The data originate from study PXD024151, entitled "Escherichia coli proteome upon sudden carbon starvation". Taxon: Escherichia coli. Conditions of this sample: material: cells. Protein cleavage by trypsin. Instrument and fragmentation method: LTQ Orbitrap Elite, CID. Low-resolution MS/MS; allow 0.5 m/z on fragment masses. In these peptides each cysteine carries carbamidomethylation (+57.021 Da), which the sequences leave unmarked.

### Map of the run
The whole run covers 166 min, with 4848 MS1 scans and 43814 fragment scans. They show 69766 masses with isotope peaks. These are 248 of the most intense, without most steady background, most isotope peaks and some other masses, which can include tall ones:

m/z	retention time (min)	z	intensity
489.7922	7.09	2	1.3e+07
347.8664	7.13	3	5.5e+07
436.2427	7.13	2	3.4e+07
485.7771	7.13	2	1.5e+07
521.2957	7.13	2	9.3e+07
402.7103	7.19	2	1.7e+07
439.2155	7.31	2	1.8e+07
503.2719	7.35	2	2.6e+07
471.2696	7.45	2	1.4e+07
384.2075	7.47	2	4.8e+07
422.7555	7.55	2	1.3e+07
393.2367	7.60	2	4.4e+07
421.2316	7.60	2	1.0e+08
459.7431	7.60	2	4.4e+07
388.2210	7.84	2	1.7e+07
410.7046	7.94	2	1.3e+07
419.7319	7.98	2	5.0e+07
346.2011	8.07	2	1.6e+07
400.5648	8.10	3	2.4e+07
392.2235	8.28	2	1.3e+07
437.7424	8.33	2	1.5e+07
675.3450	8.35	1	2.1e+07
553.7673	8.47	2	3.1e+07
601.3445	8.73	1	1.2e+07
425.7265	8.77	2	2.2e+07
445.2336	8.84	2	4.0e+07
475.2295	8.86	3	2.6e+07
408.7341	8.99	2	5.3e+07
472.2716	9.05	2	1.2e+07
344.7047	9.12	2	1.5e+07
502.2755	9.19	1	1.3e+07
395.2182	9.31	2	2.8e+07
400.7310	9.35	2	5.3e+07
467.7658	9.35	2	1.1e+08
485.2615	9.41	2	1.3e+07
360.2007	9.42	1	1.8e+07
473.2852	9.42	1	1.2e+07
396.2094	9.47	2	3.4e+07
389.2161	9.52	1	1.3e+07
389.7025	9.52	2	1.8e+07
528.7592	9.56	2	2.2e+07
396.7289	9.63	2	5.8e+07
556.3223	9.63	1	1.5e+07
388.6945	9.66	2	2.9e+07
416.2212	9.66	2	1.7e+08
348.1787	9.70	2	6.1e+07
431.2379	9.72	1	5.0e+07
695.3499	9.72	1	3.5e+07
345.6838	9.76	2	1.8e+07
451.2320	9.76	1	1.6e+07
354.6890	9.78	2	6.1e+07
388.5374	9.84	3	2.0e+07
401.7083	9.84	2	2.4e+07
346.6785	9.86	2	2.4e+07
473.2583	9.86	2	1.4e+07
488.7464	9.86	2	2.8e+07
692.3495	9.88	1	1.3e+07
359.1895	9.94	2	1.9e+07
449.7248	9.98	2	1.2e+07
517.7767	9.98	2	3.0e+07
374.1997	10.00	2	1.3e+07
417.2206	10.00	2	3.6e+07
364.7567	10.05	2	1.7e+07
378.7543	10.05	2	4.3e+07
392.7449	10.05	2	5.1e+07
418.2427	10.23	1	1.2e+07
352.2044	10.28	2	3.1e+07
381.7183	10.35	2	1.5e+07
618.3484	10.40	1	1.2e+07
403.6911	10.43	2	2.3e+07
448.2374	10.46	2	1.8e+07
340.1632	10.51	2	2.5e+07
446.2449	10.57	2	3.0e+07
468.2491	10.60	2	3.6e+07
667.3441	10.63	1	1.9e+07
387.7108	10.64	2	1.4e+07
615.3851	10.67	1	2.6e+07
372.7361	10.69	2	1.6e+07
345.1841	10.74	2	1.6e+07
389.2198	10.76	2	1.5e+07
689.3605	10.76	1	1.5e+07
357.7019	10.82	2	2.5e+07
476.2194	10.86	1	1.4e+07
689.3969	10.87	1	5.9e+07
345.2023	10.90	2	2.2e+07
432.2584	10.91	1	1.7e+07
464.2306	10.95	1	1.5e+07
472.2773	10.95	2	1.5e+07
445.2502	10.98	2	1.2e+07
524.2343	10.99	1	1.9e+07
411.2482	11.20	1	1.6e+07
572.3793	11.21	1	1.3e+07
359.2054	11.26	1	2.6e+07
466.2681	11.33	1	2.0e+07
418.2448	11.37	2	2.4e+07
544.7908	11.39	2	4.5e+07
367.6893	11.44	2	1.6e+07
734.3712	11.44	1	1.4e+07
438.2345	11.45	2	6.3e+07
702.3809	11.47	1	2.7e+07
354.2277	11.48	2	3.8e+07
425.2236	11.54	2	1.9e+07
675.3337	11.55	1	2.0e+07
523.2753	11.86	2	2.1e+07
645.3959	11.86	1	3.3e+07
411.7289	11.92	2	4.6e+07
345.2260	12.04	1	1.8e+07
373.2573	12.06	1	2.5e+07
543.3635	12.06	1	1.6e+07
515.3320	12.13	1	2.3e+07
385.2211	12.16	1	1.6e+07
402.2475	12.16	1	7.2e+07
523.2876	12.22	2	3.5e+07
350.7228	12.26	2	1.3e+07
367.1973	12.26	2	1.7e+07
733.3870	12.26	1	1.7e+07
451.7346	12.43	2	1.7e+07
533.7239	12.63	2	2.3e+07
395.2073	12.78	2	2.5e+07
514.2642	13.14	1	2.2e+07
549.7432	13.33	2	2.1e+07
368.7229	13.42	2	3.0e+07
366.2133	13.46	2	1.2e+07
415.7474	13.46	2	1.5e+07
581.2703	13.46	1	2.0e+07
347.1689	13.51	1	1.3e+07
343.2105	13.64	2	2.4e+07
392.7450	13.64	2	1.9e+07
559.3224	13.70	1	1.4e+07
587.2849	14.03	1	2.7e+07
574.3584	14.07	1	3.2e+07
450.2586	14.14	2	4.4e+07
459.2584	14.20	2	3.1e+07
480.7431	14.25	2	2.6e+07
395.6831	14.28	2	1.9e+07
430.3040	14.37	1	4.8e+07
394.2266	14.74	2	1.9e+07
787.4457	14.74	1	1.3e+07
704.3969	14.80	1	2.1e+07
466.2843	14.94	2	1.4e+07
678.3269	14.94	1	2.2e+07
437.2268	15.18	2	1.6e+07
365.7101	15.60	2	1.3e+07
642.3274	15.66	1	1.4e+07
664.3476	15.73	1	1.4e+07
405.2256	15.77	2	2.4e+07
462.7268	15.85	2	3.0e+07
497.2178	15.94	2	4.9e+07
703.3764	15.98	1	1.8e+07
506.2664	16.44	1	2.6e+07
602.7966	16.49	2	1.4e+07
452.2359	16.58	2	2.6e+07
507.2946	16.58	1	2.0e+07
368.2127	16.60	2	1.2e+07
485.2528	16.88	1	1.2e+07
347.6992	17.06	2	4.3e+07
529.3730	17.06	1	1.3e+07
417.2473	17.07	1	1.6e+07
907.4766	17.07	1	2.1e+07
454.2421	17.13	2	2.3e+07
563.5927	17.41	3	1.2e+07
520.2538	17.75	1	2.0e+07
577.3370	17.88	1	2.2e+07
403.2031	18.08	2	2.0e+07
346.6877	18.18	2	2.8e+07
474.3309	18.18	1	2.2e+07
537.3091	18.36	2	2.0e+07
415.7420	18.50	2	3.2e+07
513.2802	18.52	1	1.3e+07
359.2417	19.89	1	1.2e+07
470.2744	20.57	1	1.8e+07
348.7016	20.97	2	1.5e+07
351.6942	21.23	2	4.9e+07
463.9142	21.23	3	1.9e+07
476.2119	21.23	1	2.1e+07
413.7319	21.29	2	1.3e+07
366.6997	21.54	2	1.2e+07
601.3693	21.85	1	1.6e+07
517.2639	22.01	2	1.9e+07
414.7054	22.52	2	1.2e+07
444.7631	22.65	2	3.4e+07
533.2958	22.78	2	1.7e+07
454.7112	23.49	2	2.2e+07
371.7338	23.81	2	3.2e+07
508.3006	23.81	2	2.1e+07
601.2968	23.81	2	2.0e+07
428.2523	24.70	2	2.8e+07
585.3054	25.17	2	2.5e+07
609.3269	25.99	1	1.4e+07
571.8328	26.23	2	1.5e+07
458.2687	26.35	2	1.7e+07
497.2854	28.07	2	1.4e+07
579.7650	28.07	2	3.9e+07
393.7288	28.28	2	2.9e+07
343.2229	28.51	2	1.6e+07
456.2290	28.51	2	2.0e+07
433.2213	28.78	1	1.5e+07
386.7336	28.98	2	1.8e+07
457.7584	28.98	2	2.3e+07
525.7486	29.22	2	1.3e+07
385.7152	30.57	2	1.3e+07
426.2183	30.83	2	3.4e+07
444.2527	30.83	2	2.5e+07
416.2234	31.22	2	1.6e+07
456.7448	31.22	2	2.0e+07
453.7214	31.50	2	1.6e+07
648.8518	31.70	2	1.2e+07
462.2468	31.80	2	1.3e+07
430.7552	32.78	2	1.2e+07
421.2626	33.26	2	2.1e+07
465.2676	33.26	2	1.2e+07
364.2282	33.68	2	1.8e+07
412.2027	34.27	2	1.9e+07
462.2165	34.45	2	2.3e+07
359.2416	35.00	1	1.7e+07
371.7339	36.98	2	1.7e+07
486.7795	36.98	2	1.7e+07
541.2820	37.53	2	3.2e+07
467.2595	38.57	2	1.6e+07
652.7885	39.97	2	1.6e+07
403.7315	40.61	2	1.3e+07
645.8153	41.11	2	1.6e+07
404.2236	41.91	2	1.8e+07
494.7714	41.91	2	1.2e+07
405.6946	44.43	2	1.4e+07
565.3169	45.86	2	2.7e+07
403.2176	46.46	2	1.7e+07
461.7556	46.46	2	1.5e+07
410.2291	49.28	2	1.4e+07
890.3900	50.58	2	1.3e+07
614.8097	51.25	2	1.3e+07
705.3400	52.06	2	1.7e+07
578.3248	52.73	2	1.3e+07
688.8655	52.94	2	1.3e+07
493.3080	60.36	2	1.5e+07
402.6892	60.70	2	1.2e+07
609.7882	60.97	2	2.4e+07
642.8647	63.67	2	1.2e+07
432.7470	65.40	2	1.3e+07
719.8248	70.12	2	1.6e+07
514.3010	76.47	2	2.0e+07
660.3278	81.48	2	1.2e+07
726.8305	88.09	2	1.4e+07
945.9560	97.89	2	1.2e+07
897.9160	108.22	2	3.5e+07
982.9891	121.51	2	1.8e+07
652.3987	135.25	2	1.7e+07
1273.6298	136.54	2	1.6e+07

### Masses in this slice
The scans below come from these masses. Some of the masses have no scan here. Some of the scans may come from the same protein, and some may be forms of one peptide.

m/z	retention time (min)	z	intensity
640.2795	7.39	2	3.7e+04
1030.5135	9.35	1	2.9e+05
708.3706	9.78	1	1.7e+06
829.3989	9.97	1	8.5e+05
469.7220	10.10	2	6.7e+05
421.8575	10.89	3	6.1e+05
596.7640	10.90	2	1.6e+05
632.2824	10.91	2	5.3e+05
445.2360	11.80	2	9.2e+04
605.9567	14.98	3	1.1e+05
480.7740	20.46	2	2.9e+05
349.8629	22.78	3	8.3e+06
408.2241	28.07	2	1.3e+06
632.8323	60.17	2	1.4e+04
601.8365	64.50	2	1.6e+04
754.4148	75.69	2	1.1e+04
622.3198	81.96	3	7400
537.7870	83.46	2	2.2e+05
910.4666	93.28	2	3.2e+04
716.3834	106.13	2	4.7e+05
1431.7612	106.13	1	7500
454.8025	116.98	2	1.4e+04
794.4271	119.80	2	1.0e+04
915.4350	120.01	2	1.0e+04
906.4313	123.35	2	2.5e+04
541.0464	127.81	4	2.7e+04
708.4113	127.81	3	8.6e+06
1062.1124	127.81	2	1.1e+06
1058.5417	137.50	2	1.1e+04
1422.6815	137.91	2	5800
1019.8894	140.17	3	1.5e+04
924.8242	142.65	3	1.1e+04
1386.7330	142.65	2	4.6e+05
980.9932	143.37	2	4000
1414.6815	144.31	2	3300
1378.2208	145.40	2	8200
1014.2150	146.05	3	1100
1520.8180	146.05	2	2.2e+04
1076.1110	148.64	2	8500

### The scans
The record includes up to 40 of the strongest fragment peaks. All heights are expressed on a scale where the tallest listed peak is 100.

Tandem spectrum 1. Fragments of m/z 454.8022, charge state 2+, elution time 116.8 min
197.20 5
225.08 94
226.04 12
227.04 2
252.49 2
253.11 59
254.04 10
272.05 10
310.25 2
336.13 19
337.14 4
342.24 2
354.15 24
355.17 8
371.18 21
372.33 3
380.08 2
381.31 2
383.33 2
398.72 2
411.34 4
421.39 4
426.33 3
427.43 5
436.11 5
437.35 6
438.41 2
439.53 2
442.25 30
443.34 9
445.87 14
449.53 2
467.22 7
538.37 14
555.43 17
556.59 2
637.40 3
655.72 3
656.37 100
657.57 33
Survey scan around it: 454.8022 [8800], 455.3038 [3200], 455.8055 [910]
Assigned peaks: 272.05 -> y2; 371.18 -> y3; 442.25 -> y4; 555.43 -> y5; 656.37 -> y6; 253.11 -> b2; 354.15 -> b3; 467.22 -> b4; 538.37 -> b5; 637.40 -> b6; 336.13 -> b3-H2O; 225.08 -> a2; 445.87 -> parent-H2O²⁺; 355.17 -> b3 M+1; 372.33 -> y3 M+1; 443.34 -> y4 M+1; 556.59 -> y5 M+1
Suggested sequence: [Delta:H(2)C(2)]-LITIAVPR
Conf.: 0.85
Close rivals: another sequence or form [0.15]

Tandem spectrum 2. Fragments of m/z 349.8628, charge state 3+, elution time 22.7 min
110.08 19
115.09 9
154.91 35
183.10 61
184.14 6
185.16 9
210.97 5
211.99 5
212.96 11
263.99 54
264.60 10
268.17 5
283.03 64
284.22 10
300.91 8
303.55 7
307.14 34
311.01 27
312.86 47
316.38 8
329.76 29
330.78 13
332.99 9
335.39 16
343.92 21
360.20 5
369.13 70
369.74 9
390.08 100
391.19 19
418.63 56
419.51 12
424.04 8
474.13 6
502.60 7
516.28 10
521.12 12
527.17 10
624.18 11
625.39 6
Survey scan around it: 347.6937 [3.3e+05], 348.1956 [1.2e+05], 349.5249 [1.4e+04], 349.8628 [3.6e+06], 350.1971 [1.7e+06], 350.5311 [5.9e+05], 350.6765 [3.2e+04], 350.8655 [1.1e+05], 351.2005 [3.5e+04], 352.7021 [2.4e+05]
Assigned peaks: 210.97 -> b2; 268.17 -> b3; 183.10 -> a2; 343.92 -> parent-H2O³⁺
Suggested sequence: LPGVEEYIK
Conf.: 0.60
Close rivals: another sequence or form [0.40]

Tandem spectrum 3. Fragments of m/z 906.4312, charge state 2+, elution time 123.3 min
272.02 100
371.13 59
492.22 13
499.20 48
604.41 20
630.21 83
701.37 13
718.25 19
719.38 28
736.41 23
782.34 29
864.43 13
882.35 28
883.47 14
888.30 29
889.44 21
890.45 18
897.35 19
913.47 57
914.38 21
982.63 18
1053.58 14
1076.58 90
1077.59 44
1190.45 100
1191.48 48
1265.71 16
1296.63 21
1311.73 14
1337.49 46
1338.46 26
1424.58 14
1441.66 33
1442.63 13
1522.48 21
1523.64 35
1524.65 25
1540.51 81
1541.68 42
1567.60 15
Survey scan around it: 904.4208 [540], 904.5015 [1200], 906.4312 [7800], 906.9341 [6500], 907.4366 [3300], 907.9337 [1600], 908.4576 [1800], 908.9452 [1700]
Assigned peaks: 272.02 -> y2; 371.13 -> y3; 499.20 -> y4; 630.21 -> y5; 913.47 -> y8; 1076.58 -> y9; 1190.45 -> y10; 1337.49 -> y11; 1567.60 -> y13; 736.41 -> b6; 1441.66 -> b12; 1540.51 -> b13; 718.25 -> b6-H2O; 882.35 -> b7-NH3; 1424.58 -> b12-NH3; 1522.48 -> b13-H2O; 897.35 -> parent-H2O²⁺; 883.47 -> b7-NH3 M+1; 914.38 -> y8 M+1; 1077.59 -> y9 M+1; 1191.48 -> y10 M+1; 1338.46 -> y11 M+1; 1442.63 -> b12 M+1; 1541.68 -> b13 M+1
Suggested sequence: LMTEFNYN[Ammonia-loss]SVMQVPR
Conf.: 0.65
Close rivals: another sequence or form [0.35]

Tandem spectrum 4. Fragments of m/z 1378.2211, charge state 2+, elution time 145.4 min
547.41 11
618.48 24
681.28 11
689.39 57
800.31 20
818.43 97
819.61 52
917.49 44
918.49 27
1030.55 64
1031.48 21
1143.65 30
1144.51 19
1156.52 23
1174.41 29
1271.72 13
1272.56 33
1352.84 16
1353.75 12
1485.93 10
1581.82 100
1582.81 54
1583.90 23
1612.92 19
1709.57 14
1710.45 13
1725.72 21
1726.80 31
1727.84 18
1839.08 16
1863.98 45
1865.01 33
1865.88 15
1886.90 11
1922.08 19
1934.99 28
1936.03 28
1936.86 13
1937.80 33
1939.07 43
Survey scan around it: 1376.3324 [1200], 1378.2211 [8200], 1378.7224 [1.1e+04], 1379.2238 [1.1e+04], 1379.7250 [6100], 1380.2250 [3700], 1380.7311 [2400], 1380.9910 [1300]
Assigned peaks: 547.41 -> y5; 618.48 -> y6; 689.39 -> y7; 818.43 -> y8; 917.49 -> y9; 1030.55 -> y10; 1143.65 -> y11; 1271.72 -> y12; 1581.82 -> y15; 1863.98 -> y18; 1934.99 -> y19; 1272.56 -> y24²⁺; 1174.41 -> b11; 1612.92 -> b15; 1725.72 -> b16; 1839.08 -> b17; 800.31 -> y8-H2O; 1156.52 -> b11-H2O; 819.61 -> y8 M+1; 918.49 -> y9 M+1; 1031.48 -> y10 M+1; 1144.51 -> y11 M+1; 1582.81 -> y15 M+1; 1865.01 -> y18 M+1; 1936.03 -> y19 M+1
Suggested sequence: LVTYQTDAN[Ammonia-loss]GQPVNQILVEAATDIAK
Conf.: 0.30
Close rivals: LVTYQTDANGQ[Ammonia-loss]PVNQILVEAATDIAK [0.05]; another sequence or form [0.65]
Positional isomers that this scan does not fully resolve.

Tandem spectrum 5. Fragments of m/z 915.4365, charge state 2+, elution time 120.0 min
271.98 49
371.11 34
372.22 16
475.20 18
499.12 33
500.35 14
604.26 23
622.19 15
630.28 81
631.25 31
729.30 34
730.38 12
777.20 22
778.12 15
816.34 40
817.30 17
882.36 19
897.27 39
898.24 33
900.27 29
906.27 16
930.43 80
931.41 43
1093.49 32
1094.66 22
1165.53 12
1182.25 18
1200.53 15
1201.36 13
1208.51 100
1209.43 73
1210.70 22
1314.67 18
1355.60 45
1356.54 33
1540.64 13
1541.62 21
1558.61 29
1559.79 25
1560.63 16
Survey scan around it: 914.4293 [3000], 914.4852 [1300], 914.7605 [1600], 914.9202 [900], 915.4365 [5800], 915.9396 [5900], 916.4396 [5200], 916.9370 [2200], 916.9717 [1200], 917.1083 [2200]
Assigned peaks: 271.98 -> y2; 371.11 -> y3; 499.12 -> y4; 630.28 -> y5; 729.30 -> y6; 816.34 -> y7; 930.43 -> y8; 1093.49 -> y9; 1208.51 -> y10; 1355.60 -> y11; 475.20 -> b4; 622.19 -> b5; 900.27 -> b7; 1200.53 -> b10; 1558.61 -> b13; 604.26 -> b5-H2O; 882.36 -> b7-H2O; 1540.64 -> b13-H2O; 1541.62 -> b13-NH3; 906.27 -> parent-H2O²⁺; 631.25 -> y5 M+1; 730.38 -> y6 M+1; 817.30 -> y7 M+1; 931.41 -> y8 M+1; 1094.66 -> y9 M+1; 1201.36 -> b10 M+1; 1209.43 -> y10 M+1; 1356.54 -> y11 M+1; 1559.79 -> b13 M+1
Suggested sequence: LMTEFN[Deamidated]YNSVMQVPR
Conf.: 0.90
Close rivals: LMTEFNYN[Deamidated]SVMQVPR [0.10]
Positional isomers that this scan does not fully resolve.

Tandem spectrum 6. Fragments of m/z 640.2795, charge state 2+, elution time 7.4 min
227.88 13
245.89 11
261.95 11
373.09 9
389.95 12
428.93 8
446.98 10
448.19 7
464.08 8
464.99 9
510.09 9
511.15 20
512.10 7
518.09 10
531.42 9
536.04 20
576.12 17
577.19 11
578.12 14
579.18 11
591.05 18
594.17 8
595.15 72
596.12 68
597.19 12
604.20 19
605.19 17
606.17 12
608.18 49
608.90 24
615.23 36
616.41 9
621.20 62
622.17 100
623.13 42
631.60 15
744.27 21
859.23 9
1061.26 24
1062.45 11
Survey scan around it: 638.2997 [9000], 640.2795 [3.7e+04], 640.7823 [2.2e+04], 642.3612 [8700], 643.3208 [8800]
Assigned peaks: 261.95 -> y2; 389.95 -> y3; 518.09 -> y4; 615.23 -> y5; 744.27 -> y6; 859.23 -> y7; 1061.26 -> y9; 536.04 -> b5; 373.09 -> y3-NH3 or y6²⁺; 616.41 -> y5 M+1; 1062.45 -> y9 M+1
Suggested sequence: AM[Oxidation]SDDEPKQDK
Conf.: 0.99

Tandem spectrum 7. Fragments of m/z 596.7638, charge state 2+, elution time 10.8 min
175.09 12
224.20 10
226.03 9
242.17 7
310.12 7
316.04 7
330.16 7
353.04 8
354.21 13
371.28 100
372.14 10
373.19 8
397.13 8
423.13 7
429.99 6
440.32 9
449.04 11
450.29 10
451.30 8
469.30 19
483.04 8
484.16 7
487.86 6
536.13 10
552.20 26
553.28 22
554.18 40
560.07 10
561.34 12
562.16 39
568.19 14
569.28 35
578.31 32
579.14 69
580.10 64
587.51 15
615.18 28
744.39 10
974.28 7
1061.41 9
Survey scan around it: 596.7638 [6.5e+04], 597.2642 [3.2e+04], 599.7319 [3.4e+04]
Against scan 6, the neutral mass is about 87.03 Da lighter. Recurring here: scan 6's y5, y6 and y9. Shifted by that mass: that scan's b5 to 449.04 (b4 here).
Assigned peaks: 615.18 -> y5; 744.39 -> y6; 974.28 -> y8; 487.86 -> y8²⁺; 1061.41 -> y9; 449.04 -> b4; 578.31 -> b5; 316.04 -> b3-H2O; 560.07 -> b5-H2O; 587.51 -> parent-H2O²⁺
Suggested sequence: MSDDEPKQDK
Conf.: 0.99

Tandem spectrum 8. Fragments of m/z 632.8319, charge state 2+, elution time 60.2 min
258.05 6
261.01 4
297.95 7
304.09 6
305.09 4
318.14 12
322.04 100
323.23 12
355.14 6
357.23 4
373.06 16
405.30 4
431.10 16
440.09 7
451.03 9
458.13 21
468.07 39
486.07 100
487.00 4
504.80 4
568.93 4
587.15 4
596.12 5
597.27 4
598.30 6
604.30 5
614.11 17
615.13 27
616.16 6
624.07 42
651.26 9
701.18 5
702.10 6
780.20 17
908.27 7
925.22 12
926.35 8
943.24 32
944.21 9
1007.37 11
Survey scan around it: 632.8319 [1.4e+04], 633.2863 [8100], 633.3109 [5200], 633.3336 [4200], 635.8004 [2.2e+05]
Assigned peaks: 322.04 -> y2; 651.26 -> y5; 780.20 -> y6; 908.27 -> y7; 1007.37 -> y8; 258.05 -> b2; 614.11 -> b5; 943.24 -> b8; 304.09 -> y2-H2O; 468.07 -> b4-NH3; 596.12 -> b5-H2O; 925.22 -> b8-H2O; 624.07 -> parent-H2O²⁺; 926.35 -> b8-H2O M+1; 944.21 -> b8 M+1
Suggested sequence: EQVKETLDFR
Conf.: 0.99

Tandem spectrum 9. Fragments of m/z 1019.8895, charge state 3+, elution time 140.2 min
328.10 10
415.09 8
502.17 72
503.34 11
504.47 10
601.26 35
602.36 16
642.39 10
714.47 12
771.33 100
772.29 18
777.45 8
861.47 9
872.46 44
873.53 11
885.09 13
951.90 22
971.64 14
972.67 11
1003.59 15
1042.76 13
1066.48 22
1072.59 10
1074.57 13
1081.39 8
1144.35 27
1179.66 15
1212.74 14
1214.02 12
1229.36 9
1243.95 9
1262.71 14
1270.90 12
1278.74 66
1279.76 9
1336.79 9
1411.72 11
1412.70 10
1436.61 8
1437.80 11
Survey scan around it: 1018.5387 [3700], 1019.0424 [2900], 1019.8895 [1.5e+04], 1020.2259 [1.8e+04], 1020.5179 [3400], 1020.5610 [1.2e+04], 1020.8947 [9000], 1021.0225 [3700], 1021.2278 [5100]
Assigned peaks: 502.17 -> y4; 601.26 -> y5; 714.47 -> y6; 771.33 -> y7; 872.46 -> y8; 971.64 -> y9; 1042.76 -> y10; 1212.74 -> y12; 1262.71 -> b14; 951.90 -> b20²⁺; 1144.35 -> b24²⁺; 1229.36 -> b26²⁺; 1278.74 -> b27²⁺; 1179.66 -> y23-H2O²⁺; 503.34 -> y4 M+1; 602.36 -> y5 M+1; 772.29 -> y7 M+1; 873.53 -> y8 M+1; 972.67 -> y9 M+1
Suggested sequence: QAGIALAGGHSIDAPEPIFGLAVTGIVPTER
Conf.: 0.90

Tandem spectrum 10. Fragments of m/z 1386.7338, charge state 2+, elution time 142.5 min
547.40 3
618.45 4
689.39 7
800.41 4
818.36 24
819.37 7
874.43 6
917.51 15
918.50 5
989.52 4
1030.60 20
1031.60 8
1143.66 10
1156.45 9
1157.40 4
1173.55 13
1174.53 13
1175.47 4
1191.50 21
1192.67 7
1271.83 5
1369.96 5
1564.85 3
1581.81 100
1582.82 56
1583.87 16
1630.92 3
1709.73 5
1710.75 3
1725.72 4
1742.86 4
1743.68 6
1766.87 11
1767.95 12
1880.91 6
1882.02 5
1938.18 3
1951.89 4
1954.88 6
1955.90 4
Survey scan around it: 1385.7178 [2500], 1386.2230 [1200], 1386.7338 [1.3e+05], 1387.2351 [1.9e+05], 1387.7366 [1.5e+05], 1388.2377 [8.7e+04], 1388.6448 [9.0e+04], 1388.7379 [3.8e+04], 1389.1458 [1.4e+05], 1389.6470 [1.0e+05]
Assigned peaks: 547.40 -> y5; 618.45 -> y6; 818.36 -> y8; 917.51 -> y9; 1030.60 -> y10; 1143.66 -> y11; 1581.81 -> y15; 1709.73 -> y16; 1766.87 -> y17; 1880.91 -> y18; 1951.89 -> y19; 1191.50 -> b11; 1742.86 -> b16; 1954.88 -> b18; 800.41 -> y8-H2O; 1564.85 -> y15-NH3; 874.43 -> b8-H2O; 989.52 -> b9-NH3; 1173.55 -> b11-H2O; 1725.72 -> b16-NH3; 819.37 -> y8 M+1; 918.50 -> y9 M+1; 1031.60 -> y10 M+1; 1192.67 -> b11 M+1; 1582.82 -> y15 M+1; 1710.75 -> y16 M+1; 1767.95 -> y17 M+1; 1882.02 -> y18 M+1; 1955.90 -> b18 M+1
Suggested sequence: LVTYQTDANGQPVNQILVEAATDIAK
Conf.: 0.99

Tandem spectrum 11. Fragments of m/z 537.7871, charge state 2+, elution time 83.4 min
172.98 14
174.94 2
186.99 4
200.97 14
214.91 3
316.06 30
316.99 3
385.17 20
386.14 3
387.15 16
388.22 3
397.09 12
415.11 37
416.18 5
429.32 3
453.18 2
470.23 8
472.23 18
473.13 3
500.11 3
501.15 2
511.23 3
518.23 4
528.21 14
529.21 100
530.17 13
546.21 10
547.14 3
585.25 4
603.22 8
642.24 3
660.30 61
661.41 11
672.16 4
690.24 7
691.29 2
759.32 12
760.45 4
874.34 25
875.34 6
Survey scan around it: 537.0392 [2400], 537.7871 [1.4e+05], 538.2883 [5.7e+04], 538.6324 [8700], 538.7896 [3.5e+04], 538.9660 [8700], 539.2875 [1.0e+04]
Assigned peaks: 174.94 -> y1; 385.17 -> y3; 472.23 -> y4; 529.21 -> y5; 660.30 -> y6; 759.32 -> y7; 874.34 -> y8; 200.97 -> b2; 316.06 -> b3; 415.11 -> b4; 546.21 -> b5; 603.22 -> b6; 690.24 -> b7; 511.23 -> y5-H2O; 642.24 -> y6-H2O; 397.09 -> b4-H2O; 528.21 -> b5-H2O; 585.25 -> b6-H2O; 672.16 -> b7-H2O; 172.98 -> a2; 387.15 -> a4; 518.23 -> a5; 386.14 -> y3 M+1; 416.18 -> b4 M+1; 473.13 -> y4 M+1; 530.17 -> y5 M+1; 547.14 -> b5 M+1; 661.41 -> y6 M+1; 691.29 -> b7 M+1; 760.45 -> y7 M+1; 875.34 -> y8 M+1
Suggested sequence: SLDVMGSPIR
Conf.: 0.99

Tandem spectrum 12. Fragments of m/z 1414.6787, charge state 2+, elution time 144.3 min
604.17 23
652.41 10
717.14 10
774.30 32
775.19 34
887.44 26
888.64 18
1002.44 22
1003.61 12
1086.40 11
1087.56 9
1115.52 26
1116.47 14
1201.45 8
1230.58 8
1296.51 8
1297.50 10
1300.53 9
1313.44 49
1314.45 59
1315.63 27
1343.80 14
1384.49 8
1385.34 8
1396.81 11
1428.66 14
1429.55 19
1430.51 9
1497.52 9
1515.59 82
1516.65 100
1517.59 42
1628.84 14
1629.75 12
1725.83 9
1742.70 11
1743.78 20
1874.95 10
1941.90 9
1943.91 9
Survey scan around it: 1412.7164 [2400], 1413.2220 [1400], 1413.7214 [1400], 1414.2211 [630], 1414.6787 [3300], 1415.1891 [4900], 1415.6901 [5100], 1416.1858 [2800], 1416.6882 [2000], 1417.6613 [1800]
Assigned peaks: 604.17 -> y5; 717.14 -> y6; 774.30 -> y7; 887.44 -> y8; 1002.44 -> y9; 1115.52 -> y10; 1230.58 -> y11; 1428.66 -> y13; 1515.59 -> y14; 1628.84 -> y15; 1742.70 -> y16; 1300.53 -> y24²⁺; 652.41 -> b6; 1086.40 -> b10; 1313.44 -> b12; 1941.90 -> b18; 1314.45 -> y12-NH3; 1725.83 -> y16-NH3; 1296.51 -> b12-NH3; 888.64 -> y8 M+1; 1003.61 -> y9 M+1; 1087.56 -> b10 M+1; 1116.47 -> y10 M+1; 1315.63 -> y12-NH3 M+1; 1629.75 -> y15 M+1
Suggested sequence: DNPVLIMGDMNISPTDLDIGIGEENR
Conf.: 0.99

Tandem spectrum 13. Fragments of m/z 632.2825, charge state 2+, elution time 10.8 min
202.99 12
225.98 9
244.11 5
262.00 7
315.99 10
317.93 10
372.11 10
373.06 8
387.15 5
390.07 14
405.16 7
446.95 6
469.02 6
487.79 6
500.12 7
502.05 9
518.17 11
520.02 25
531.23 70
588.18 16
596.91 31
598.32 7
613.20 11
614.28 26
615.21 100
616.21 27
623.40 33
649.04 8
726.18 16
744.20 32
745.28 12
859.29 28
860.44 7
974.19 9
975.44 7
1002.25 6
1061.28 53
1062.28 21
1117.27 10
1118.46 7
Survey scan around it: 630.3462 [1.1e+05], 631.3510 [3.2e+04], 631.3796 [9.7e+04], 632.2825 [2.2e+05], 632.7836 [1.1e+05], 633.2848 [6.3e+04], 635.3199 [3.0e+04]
Against scan 6, this peptide measures about 15.99 Da lighter. Recurring here: scan 6's y3, y4, y5, y6, y7 and y9. Moved by the same mass: scan 6's b5 to 520.02.
Assigned peaks: 390.07 -> y3; 518.17 -> y4; 615.21 -> y5; 744.20 -> y6; 859.29 -> y7; 974.19 -> y8; 487.79 -> y8²⁺; 1061.28 -> y9; 531.23 -> y9²⁺; 596.91 -> y10²⁺; 202.99 -> b2; 405.16 -> b4; 520.02 -> b5; 649.04 -> b6; 1002.25 -> b9; 1117.27 -> b10; 244.11 -> y2-H2O; 372.11 -> y3-H2O; 500.12 -> y4-H2O; 598.32 -> y5-NH3; 726.18 -> y6-H2O; 387.15 -> b4-H2O; 502.05 -> b5-H2O; 623.40 -> parent-H2O²⁺; 616.21 -> y5 M+1; 745.28 -> y6 M+1; 860.44 -> y7 M+1; 1062.28 -> y9 M+1; 1118.46 -> b10 M+1
Suggested sequence: AMSDDEPKQDK
Conf.: 0.99

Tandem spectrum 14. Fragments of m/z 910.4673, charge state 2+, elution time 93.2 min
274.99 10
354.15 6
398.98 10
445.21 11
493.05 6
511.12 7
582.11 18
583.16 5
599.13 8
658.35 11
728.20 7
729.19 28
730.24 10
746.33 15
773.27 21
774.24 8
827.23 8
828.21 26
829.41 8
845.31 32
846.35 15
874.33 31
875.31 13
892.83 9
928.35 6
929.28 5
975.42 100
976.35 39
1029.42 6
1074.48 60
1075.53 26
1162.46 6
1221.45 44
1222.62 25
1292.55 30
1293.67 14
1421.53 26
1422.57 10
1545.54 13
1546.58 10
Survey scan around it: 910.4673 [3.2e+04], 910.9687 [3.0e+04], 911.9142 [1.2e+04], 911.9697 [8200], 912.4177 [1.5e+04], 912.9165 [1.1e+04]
Assigned peaks: 274.99 -> y3; 445.21 -> y5; 658.35 -> y7; 773.27 -> y8; 874.33 -> y9; 975.42 -> y10; 1074.48 -> y11; 1221.45 -> y12; 1292.55 -> y13; 1421.53 -> y14; 398.98 -> b5; 599.13 -> b7; 746.33 -> b8; 845.31 -> b9; 1162.46 -> b12; 1545.54 -> b16; 511.12 -> b6-NH3; 582.11 -> b7-NH3; 728.20 -> b8-H2O; 729.19 -> b8-NH3; 827.23 -> b9-H2O; 828.21 -> b9-NH3; 928.35 -> b10-H2O; 1029.42 -> b11-H2O; 583.16 -> b7-NH3 M+1; 730.24 -> b8-NH3 M+1; 774.24 -> y8 M+1; 875.31 -> y9 M+1; 976.35 -> y10 M+1; 1075.53 -> y11 M+1; 1222.62 -> y12 M+1; 1293.67 -> y13 M+1; 1422.57 -> y14 M+1; 1546.58 -> b16 M+1
Suggested sequence: AGGNVEAFVTTDNVAVGAK
Conf.: 0.99

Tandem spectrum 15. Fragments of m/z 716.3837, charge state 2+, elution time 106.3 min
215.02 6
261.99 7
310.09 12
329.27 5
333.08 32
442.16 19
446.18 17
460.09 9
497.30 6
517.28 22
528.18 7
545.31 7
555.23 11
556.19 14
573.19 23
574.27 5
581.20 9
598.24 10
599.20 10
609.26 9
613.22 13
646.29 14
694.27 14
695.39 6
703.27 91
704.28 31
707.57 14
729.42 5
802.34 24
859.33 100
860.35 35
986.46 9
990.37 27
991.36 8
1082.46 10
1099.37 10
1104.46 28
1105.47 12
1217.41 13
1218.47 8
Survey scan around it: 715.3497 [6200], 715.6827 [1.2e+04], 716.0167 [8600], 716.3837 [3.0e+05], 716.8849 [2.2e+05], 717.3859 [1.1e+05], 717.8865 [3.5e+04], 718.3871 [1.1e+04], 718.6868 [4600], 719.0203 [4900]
Assigned peaks: 261.99 -> y2; 333.08 -> y3; 446.18 -> y4; 517.28 -> y5; 646.29 -> y6; 703.27 -> y7; 802.34 -> y8; 859.33 -> y9; 990.37 -> y10; 1104.46 -> y11; 1217.41 -> y12; 609.26 -> y12²⁺; 215.02 -> b2; 442.16 -> b4; 573.19 -> b5; 729.42 -> b7; 986.46 -> b10; 1099.37 -> b11; 310.09 -> b3-H2O; 555.23 -> b5-H2O; 556.19 -> b5-NH3; 613.22 -> b6-NH3; 1082.46 -> b11-NH3; 545.31 -> a5; 707.57 -> parent-H2O²⁺; 574.27 -> b5 M+1; 704.28 -> y7 M+1; 860.35 -> y9 M+1; 991.36 -> y10 M+1; 1105.47 -> y11 M+1; 1218.47 -> y12 M+1
Suggested sequence: ITLNMGVGEAIADK
Conf.: 0.99

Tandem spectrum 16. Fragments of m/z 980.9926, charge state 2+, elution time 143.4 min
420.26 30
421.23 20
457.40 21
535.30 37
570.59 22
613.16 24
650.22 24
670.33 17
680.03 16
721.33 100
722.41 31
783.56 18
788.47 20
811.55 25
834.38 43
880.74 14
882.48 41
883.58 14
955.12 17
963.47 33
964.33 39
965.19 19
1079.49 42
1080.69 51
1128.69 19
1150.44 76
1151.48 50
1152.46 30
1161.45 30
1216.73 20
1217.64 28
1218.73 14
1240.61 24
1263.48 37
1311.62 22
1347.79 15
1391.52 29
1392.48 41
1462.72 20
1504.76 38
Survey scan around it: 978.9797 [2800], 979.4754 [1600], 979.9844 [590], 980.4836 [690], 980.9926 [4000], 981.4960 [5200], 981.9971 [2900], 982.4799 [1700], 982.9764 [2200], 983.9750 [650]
Assigned peaks: 420.26 -> y3; 535.30 -> y4; 650.22 -> y5; 721.33 -> y6; 834.38 -> y7; 1079.49 -> y9; 1150.44 -> y10; 1263.48 -> y11; 1391.52 -> y12; 1504.76 -> y13; 457.40 -> b4; 570.59 -> b5; 811.55 -> b7; 882.48 -> b8; 1240.61 -> b11; 1311.62 -> b12; 670.33 -> a6; 783.56 -> a7; 722.41 -> y6 M+1; 883.58 -> b8 M+1; 1151.48 -> y10 M+1
Suggested sequence: LVDEIQLANMLADDSWK
Conf.: 0.99

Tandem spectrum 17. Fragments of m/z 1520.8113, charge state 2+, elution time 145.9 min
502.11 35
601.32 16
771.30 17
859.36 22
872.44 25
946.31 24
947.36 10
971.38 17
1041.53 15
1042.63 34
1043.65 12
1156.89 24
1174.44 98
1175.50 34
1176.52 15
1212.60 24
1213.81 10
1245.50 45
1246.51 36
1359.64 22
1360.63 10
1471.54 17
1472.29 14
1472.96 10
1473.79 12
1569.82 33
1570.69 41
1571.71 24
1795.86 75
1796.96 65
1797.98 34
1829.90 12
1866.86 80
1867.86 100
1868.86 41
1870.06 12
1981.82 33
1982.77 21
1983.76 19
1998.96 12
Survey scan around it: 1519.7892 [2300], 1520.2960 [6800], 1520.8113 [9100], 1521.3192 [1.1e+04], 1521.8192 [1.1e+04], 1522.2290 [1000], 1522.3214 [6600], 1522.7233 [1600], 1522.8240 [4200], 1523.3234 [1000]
Compared with scan 9, the neutral mass is about 17.04 Da lighter. Shared peaks include that scan's y4, y5, y7, y8, y9, y10 and y12. Shifted by that mass: that scan's b14 to 1245.50.
Assigned peaks: 502.11 -> y4; 601.32 -> y5; 771.30 -> y7; 872.44 -> y8; 971.38 -> y9; 1042.63 -> y10; 1212.60 -> y12; 1359.64 -> y13; 1569.82 -> y15; 1795.86 -> y17; 1866.86 -> y18; 1981.82 -> y19; 859.36 -> b10; 946.31 -> b11; 1174.44 -> b13; 1245.50 -> b14; 1471.54 -> b16; 1998.96 -> b21; 1041.53 -> b12-H2O; 1867.86 -> b20-H2O; 947.36 -> b11 M+1; 1043.65 -> y10 M+1; 1175.50 -> b13 M+1; 1246.51 -> b14 M+1; 1360.63 -> y13 M+1; 1796.96 -> y17 M+1; 1868.86 -> b20-H2O M+1; 1982.77 -> y19 M+1
Suggested sequence: [Gln->pyro-Glu]-QAGIALAGGHSIDAPEPIFGLAVTGIVPTER
Conf.: 0.99

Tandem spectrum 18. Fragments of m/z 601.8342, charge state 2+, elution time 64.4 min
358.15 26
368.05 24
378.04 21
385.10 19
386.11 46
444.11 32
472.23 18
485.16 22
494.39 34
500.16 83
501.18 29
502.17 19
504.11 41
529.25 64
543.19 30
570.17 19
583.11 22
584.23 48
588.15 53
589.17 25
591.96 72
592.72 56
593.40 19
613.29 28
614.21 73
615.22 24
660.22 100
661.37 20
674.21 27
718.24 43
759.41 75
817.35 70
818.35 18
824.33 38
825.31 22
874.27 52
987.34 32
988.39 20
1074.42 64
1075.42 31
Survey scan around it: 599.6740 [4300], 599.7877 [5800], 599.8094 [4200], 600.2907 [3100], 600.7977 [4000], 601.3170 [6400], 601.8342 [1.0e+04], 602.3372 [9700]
Against scan 11, this peptide measures about 128.09 Da heavier. Shared peaks include scan 11's y3, y4, y5, y6, y7 and y8. Moved by the same mass: that scan's b3 to 444.11 (b4 here), b4 to 543.19 (b5 here), b5 to 674.21 (b6 here).
Assigned peaks: 385.10 -> y3; 472.23 -> y4; 529.25 -> y5; 660.22 -> y6; 759.41 -> y7; 874.27 -> y8; 987.34 -> y9; 494.39 -> y9²⁺; 1074.42 -> y10; 444.11 -> b4; 543.19 -> b5; 674.21 -> b6; 368.05 -> y3-NH3; 485.16 -> y9-H2O²⁺; 661.37 -> y6 M+1; 988.39 -> y9 M+1; 1075.42 -> y10 M+1
Suggested sequence: KSLDVMGSPIR
Conf.: 0.99

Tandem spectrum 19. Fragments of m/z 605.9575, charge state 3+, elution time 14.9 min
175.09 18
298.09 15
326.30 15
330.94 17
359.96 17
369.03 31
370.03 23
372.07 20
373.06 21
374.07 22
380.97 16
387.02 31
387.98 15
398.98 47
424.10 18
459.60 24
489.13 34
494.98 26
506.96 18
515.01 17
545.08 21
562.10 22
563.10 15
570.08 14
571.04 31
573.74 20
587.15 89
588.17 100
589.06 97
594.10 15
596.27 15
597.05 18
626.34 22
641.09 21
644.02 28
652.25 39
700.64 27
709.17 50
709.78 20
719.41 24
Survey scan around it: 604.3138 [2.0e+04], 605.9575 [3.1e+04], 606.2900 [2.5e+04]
Assigned peaks: 175.09 -> y1; 374.07 -> y3; 489.13 -> y4; 424.10 -> y7²⁺; 459.60 -> y8²⁺; 588.17 -> y10²⁺; 652.25 -> y11²⁺; 709.17 -> y12²⁺; 298.09 -> b3; 398.98 -> b4; 641.09 -> b6; 380.97 -> b4-H2O
Suggested sequence: [Gln->pyro-Glu]-QADTNQEQAKTEDAKR
Conf.: 0.99

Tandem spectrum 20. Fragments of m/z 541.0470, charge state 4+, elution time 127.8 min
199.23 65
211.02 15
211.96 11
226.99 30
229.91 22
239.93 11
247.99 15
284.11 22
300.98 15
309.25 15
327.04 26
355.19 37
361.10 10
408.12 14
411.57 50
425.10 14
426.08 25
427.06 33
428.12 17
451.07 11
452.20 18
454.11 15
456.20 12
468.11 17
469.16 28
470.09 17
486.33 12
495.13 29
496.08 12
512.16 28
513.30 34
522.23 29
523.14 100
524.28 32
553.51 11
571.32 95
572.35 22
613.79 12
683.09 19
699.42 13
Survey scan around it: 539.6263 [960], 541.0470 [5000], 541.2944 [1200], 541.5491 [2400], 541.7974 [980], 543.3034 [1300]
Assigned peaks: 247.99 -> y2; 361.10 -> y3; 571.32 -> y5; 699.42 -> y6; 613.79 -> y12²⁺; 522.23 -> y15³⁺; 226.99 -> b2; 456.20 -> b4; 199.23 -> a2; 572.35 -> y5 M+1
Suggested sequence: LLDNAAADLAAISGQKPLITK, carrying a calcium ion in place of two protons (+37.947 Da) at an undetermined site
Conf.: 0.90

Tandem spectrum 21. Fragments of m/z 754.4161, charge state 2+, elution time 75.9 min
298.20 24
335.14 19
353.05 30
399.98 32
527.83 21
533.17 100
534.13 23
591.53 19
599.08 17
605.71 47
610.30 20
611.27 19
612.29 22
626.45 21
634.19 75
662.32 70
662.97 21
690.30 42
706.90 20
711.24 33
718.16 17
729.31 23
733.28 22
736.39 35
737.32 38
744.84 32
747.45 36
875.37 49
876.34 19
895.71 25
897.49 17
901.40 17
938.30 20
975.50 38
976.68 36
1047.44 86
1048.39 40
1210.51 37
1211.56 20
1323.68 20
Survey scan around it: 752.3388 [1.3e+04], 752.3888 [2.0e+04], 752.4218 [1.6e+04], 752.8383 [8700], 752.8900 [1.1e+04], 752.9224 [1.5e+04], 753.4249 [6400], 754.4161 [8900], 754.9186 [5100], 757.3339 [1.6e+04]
Assigned peaks: 533.17 -> y5; 634.19 -> y6; 747.45 -> y7; 875.37 -> y8; 1047.44 -> y10; 1210.51 -> y11; 605.71 -> y11²⁺; 1323.68 -> y12; 662.32 -> y12²⁺; 298.20 -> b3; 975.50 -> b9; 729.31 -> y7-H2O; 534.13 -> y5 M+1; 876.34 -> y8 M+1; 1048.39 -> y10 M+1; 1211.56 -> y11 M+1
Suggested sequence: AILYGDKITPSMAK
Conf.: 0.99

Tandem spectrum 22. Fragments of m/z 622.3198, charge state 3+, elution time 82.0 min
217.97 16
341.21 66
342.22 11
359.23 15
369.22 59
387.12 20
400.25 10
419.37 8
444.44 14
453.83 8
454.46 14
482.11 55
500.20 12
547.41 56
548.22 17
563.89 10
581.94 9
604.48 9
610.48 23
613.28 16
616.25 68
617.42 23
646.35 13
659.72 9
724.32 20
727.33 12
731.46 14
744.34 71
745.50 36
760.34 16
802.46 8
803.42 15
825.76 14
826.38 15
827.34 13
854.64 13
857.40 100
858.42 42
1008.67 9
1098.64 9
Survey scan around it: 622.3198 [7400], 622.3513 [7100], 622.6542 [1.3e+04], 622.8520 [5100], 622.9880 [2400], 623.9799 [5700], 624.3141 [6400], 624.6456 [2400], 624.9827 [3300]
Assigned peaks: 419.37 -> y3; 547.41 -> y5; 646.35 -> y6; 760.34 -> y13²⁺; 803.42 -> y14²⁺; 482.11 -> b9²⁺; 610.48 -> b11²⁺; 659.72 -> b12²⁺; 400.25 -> b8²⁺ or b5-H2O; 724.32 -> y12²⁺ or b14²⁺; 616.25 -> parent-H2O³⁺; 548.22 -> y5 M+1
Suggested sequence: SATSAQRPYQEVGAMIR
Conf.: 0.99

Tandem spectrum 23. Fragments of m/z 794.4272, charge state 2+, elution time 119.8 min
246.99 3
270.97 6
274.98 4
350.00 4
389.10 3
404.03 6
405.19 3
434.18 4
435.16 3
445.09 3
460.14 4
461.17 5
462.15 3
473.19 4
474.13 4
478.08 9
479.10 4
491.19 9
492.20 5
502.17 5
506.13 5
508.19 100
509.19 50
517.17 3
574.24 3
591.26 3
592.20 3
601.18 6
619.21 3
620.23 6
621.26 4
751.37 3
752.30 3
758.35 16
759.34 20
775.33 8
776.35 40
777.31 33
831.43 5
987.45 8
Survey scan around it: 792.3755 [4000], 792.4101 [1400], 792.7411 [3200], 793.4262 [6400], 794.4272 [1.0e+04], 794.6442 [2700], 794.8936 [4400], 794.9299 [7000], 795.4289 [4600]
Assigned peaks: 274.98 -> y2; 461.17 -> y4; 574.24 -> y5; 831.43 -> y8; 987.45 -> y10; 601.18 -> b5
Suggested sequence: [Formyl]-ITLNMGVGEAIADKK
Conf.: 0.35
Close rivals: another sequence or form [0.65]

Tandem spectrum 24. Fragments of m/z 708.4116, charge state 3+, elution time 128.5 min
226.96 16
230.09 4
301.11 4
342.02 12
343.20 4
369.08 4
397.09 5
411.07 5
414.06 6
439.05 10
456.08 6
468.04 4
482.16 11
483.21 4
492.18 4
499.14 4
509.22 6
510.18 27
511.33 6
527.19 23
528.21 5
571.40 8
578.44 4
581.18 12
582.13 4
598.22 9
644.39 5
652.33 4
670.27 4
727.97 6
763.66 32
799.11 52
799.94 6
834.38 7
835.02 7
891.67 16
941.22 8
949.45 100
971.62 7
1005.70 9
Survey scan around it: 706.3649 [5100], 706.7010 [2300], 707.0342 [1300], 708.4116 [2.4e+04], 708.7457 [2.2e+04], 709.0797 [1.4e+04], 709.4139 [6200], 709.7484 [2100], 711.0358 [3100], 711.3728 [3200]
Compared with scan 20, this peptide measures about 37.95 Da lighter. The peaks in common include that scan's b2, b4 and y5.
Assigned peaks: 571.40 -> y5; 971.62 -> y9; 578.44 -> y11²⁺; 670.27 -> y13²⁺; 727.97 -> y14²⁺; 763.66 -> y15²⁺; 799.11 -> y16²⁺; 834.38 -> y17²⁺; 891.67 -> y18²⁺; 949.45 -> y19²⁺; 1005.70 -> y20²⁺; 226.96 -> b2; 342.02 -> b3; 456.08 -> b4; 527.19 -> b5; 598.22 -> b6; 230.09 -> y2-H2O; 439.05 -> b4-NH3; 510.18 -> b5-NH3; 581.18 -> b6-NH3; 652.33 -> b7-NH3; 528.21 -> b5 M+1; 582.13 -> b6-NH3 M+1
Suggested sequence: LLDNAAADLAAISGQKPLITK
Conf.: 0.99

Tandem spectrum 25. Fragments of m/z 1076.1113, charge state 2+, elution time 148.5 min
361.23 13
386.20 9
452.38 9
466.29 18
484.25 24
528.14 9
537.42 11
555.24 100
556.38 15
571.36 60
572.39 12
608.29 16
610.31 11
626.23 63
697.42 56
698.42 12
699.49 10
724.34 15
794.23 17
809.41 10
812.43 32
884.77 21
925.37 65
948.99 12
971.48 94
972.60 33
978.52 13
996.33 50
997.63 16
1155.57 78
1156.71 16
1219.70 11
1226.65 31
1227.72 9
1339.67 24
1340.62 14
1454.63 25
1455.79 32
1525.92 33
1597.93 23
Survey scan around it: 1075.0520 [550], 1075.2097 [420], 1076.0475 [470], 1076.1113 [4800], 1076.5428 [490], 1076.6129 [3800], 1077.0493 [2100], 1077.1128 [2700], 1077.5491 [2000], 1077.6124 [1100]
Relative to scan 24, this peptide measures about 28.00 Da heavier. Recurring here: scan 24's y5, y9 and y19²⁺. Shifted by that mass: that scan's b4 to 484.25, b5 to 555.24, b6 to 626.23.
Assigned peaks: 361.23 -> y3; 571.36 -> y5; 884.77 -> y8; 971.48 -> y9; 1155.57 -> y11; 1226.65 -> y12; 1339.67 -> y13; 1454.63 -> y14; 1525.92 -> y15; 948.99 -> y19²⁺; 484.25 -> b4; 555.24 -> b5; 626.23 -> b6; 697.42 -> b7; 812.43 -> b8; 925.37 -> b9; 996.33 -> b10; 809.41 -> y7-H2O; 466.29 -> b4-H2O; 608.29 -> b6-H2O; 794.23 -> b8-H2O; 978.52 -> b10-H2O; 556.38 -> b5 M+1; 572.39 -> y5 M+1; 698.42 -> b7 M+1; 972.60 -> y9 M+1; 1156.71 -> y11 M+1; 1227.72 -> y12 M+1; 1340.62 -> y13 M+1
Suggested sequence: [Formyl]-LLDNAAADLAAISGQKPLITK
Conf.: 0.90

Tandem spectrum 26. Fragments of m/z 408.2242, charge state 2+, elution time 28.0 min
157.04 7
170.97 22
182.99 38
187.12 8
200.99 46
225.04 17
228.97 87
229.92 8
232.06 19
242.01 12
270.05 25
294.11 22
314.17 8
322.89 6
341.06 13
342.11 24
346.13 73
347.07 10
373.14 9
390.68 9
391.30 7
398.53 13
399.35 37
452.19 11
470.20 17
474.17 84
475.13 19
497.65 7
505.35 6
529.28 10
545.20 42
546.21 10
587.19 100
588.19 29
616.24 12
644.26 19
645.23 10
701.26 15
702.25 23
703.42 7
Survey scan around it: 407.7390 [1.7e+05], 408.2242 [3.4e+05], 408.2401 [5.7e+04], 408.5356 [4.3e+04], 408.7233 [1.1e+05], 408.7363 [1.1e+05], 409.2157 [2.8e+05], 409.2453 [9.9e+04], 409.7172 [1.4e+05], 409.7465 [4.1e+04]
Assigned peaks: 232.06 -> y2; 346.13 -> y3; 474.17 -> y4; 587.19 -> y5; 294.11 -> y5²⁺; 702.25 -> y6; 228.97 -> b2; 342.11 -> b3; 470.20 -> b4; 157.04 -> y1-H2O; 452.19 -> b4-H2O; 200.99 -> a2; 314.17 -> a3; 399.35 -> parent-H2O²⁺; 475.13 -> y4 M+1; 588.19 -> y5 M+1; 703.42 -> y6 M+1
Suggested sequence: LDLQNGR
Conf.: 0.99

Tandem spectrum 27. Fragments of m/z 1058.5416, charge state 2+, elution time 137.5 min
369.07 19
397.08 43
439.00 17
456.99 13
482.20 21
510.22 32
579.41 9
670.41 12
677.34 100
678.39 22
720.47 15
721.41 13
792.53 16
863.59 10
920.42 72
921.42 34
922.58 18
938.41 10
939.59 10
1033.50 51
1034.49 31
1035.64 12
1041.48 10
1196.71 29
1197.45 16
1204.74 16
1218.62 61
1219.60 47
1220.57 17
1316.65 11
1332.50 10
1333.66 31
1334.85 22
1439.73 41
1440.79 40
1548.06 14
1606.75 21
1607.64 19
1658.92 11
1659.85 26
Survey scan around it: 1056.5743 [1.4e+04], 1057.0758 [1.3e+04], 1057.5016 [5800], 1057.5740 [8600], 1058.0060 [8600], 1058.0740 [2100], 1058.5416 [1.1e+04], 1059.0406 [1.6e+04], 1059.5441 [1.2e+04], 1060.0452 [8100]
Assigned peaks: 677.34 -> y6; 792.53 -> y7; 863.59 -> y8; 920.42 -> y9; 1033.50 -> y10; 1218.62 -> y12; 1333.66 -> y13; 1606.75 -> y15; 397.08 -> b4; 510.22 -> b5; 670.41 -> b6; 1196.71 -> b11; 1439.73 -> b14; 720.47 -> b14²⁺; 1316.65 -> y13-NH3; 938.41 -> b9-NH3; 369.07 -> a4; 482.20 -> a5; 678.39 -> y6 M+1; 921.42 -> y9 M+1; 1034.49 -> y10 M+1; 1219.60 -> y12 M+1; 1334.85 -> y13 M+1; 1440.79 -> b14 M+1; 1607.64 -> y15 M+1
Suggested sequence: [Gln->pyro-Glu]-QGDLICLDGKLGADGNALFR
Conf.: 0.90

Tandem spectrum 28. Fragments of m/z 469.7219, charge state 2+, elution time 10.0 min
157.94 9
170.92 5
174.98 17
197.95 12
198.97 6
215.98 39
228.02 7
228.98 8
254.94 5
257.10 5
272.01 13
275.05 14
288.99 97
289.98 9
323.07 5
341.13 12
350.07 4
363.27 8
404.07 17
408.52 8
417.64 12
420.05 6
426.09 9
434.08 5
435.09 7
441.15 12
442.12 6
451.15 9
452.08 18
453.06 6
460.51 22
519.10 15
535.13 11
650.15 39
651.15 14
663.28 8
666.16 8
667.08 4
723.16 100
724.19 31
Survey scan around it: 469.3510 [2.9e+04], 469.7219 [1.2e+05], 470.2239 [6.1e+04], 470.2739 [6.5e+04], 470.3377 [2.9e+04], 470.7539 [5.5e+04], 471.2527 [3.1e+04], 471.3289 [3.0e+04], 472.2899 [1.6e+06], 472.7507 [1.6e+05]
Assigned peaks: 174.98 -> y1; 288.99 -> y2; 404.07 -> y3; 519.10 -> y4; 666.16 -> y5; 723.16 -> y6; 426.09 -> y7²⁺; 215.98 -> b2; 420.05 -> b4; 535.13 -> b5; 650.15 -> b6; 157.94 -> y1-NH3; 272.01 -> y2-NH3; 197.95 -> b2-H2O; 254.94 -> b3-H2O; 460.51 -> parent-H2O²⁺; 651.15 -> b6 M+1; 667.08 -> y5 M+1; 724.19 -> y6 M+1
Suggested sequence: SKGFDDNR
Conf.: 0.99

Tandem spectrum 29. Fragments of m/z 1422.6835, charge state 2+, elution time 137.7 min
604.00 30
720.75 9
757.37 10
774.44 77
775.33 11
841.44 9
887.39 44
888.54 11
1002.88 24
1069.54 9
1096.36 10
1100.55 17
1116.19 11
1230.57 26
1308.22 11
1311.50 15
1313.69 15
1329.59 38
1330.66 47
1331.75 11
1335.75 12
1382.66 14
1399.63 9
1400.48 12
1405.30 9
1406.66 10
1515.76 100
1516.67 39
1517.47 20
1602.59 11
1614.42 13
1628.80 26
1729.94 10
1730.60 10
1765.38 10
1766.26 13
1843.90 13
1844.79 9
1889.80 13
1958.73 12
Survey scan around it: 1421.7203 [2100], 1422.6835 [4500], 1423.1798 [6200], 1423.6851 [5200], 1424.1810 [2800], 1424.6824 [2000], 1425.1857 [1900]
Relative to scan 12, this peptide measures about 16.01 Da heavier. Shared peaks include that scan's y5, y7, y8, y11, y14 and y15. Moved by the same mass, divided by the ion's charge: that scan's b12 to 1329.59, y24²⁺ to 1308.22.
Assigned peaks: 604.00 -> y5; 774.44 -> y7; 887.39 -> y8; 1230.57 -> y11; 1515.76 -> y14; 1628.80 -> y15; 1889.80 -> y17; 1002.88 -> y18²⁺; 1308.22 -> y24²⁺; 1329.59 -> b12; 1729.94 -> b16; 757.37 -> y7-NH3; 1313.69 -> y12-H2O; 1311.50 -> b12-H2O; 1399.63 -> b13-NH3; 775.33 -> y7 M+1; 888.54 -> y8 M+1; 1516.67 -> y14 M+1
Suggested sequence: DNPVLIMGDM[Oxidation]NISPTDLDIGIGEENR
Conf.: 0.65
Close rivals: DNPVLIM[Oxidation]GDMNISPTDLDIGIGEENR [0.25]
Positional isomers that this scan does not fully resolve.

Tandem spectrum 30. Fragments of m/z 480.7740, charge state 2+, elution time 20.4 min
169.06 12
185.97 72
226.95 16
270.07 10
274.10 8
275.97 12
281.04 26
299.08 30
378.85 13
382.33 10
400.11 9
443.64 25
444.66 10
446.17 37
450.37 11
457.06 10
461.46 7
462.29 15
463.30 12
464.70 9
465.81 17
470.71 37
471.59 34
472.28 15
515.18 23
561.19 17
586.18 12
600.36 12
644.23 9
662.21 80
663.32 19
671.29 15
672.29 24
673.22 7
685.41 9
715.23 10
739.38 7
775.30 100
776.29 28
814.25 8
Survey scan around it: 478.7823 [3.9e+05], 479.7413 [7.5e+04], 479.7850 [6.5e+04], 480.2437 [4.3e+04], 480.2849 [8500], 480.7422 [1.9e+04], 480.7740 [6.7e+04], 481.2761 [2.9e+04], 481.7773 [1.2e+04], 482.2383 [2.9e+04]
Assigned peaks: 275.97 -> y2; 446.17 -> y4; 561.19 -> y5; 662.21 -> y6; 775.30 -> y7; 185.97 -> b2; 299.08 -> b3; 400.11 -> b4; 515.18 -> b5; 586.18 -> b6; 685.41 -> b7; 814.25 -> b8; 644.23 -> y6-H2O; 169.06 -> b2-NH3; 281.04 -> b3-H2O or y5²⁺; 663.32 -> y6 M+1; 776.29 -> y7 M+1
Suggested sequence: GKITDAVEK
Conf.: 0.99

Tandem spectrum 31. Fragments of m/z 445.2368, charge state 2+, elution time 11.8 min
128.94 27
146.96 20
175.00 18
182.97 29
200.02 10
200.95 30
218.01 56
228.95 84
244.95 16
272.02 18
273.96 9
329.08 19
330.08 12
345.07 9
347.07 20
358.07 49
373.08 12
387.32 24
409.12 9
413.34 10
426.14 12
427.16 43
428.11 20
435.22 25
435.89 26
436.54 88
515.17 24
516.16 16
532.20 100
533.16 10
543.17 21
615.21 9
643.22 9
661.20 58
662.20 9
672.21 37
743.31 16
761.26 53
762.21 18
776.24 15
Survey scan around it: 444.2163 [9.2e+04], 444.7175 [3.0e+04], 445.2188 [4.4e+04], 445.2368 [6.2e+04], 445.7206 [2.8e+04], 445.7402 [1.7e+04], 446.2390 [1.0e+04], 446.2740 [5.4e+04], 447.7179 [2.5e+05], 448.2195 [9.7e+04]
Assigned peaks: 146.96 -> y1; 218.01 -> y2; 347.07 -> y3; 761.26 -> y7; 543.17 -> b5; 672.21 -> b6; 743.31 -> b7; 128.94 -> y1-H2O; 200.02 -> y2-H2O; 329.08 -> y3-H2O; 515.17 -> a5; 436.54 -> parent-H2O²⁺; 762.21 -> y7 M+1
Suggested sequence: KGIEDEAK
Conf.: 0.99

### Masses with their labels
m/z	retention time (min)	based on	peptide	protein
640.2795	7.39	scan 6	AM[Oxidation]SDDEPKQDK	tatA
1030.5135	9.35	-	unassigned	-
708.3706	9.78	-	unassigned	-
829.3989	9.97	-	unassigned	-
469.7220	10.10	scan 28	SKGFDDNR	xthA
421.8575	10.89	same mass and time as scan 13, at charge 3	AMSDDEPKQDK	tatA
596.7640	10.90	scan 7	MSDDEPKQDK	tatA
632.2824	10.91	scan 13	AMSDDEPKQDK	tatA
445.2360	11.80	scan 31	KGIEDEAK	alsB
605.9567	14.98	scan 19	[Gln->pyro-Glu]-QADTNQEQAKTEDAKR	tatA
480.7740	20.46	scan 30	GKITDAVEK	der
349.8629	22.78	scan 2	LPGVEEYIK (uncertain)	selD, if the peptide is right
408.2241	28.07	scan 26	LDLQNGR	artI
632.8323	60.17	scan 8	EQVKETLDFR	der
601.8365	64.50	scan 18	KSLDVMGSPIR	der
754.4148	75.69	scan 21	AILYGDKITPSMAK	uvrB
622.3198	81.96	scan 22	SATSAQRPYQEVGAMIR	uxuR
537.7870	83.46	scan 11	SLDVMGSPIR	der
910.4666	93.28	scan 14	AGGNVEAFVTTDNVAVGAK	alsB
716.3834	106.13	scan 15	ITLNMGVGEAIADK	rplE
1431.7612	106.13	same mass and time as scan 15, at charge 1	ITLNMGVGEAIADK	rplE
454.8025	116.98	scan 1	[Delta:H(2)C(2)]-LITIAVPR	rplE
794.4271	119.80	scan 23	[Formyl]-ITLNMGVGEAIADKK (only a guess)	rplE, if the peptide is right
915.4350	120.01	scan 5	LMTEFN[Deamidated]YNSVMQVPR (site uncertain)	rplE
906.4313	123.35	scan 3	LMTEFNYN[Ammonia-loss]SVMQVPR (uncertain)	rplE, if the peptide is right
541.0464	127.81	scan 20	LLDNAAADLAAISGQKPLITK plus a calcium ion in place of two protons (+37.947 Da), site not determined	rplE
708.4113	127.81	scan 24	LLDNAAADLAAISGQKPLITK	rplE
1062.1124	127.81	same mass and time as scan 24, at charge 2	LLDNAAADLAAISGQKPLITK	rplE
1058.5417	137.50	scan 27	[Gln->pyro-Glu]-QGDLICLDGKLGADGNALFR	sucC
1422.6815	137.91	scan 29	DNPVLIMGDM[Oxidation]NISPTDLDIGIGEENR (site uncertain)	xthA
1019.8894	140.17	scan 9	QAGIALAGGHSIDAPEPIFGLAVTGIVPTER	selD
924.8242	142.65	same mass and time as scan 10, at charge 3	LVTYQTDANGQPVNQILVEAATDIAK	sucC
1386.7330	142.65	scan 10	LVTYQTDANGQPVNQILVEAATDIAK	sucC
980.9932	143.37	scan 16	LVDEIQLANMLADDSWK	rcsD
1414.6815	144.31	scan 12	DNPVLIMGDMNISPTDLDIGIGEENR	xthA
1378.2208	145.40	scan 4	LVTYQTDAN[Ammonia-loss]GQPVNQILVEAATDIAK (only a guess)	sucC, if the peptide is right
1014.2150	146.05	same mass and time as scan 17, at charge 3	[Gln->pyro-Glu]-QAGIALAGGHSIDAPEPIFGLAVTGIVPTER	selD
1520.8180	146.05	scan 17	[Gln->pyro-Glu]-QAGIALAGGHSIDAPEPIFGLAVTGIVPTER	selD
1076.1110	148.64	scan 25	[Formyl]-LLDNAAADLAAISGQKPLITK	rplE

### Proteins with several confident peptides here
- Scans 1, 5, 15, 20, 24 and 25: 4 peptides of Large ribosomal subunit protein uL5 (rplE, P62401). These scans cover residues 16-30, 34-47, 49-69 and 103-110 of its 179 residues. Scans 3 and 23 may belong here too.
- Scans 6, 7, 13 and 19: 3 peptides of Sec-independent protein translocase protein TatA (tatA, P69430). These scans cover residues 42-52 and 68-83 of its 89 residues.
- Scans 8, 11, 18 and 30: 4 peptides of GTPase Der (der, P0A6P6). These scans cover residues 264-272, 332-341 and 444-454 of its 490 residues.
- Scans 10 and 27: 2 peptides of Succinate--CoA ligase [ADP-forming] subunit beta (sucC, P0A838). These scans cover residues 81-106 and 206-225 of its 388 residues. Scan 4 may belong here too.
- Scans 12, 28 and 29: 2 peptides of Exodeoxyribonuclease III (xthA, P09030). These scans cover residues 143-168 and 217-224 of its 268 residues.
- Scans 14 and 31: 2 peptides of D-allose-binding periplasmic protein (alsB, P39265). These scans cover residues 44-51 and 125-143 of its 311 residues.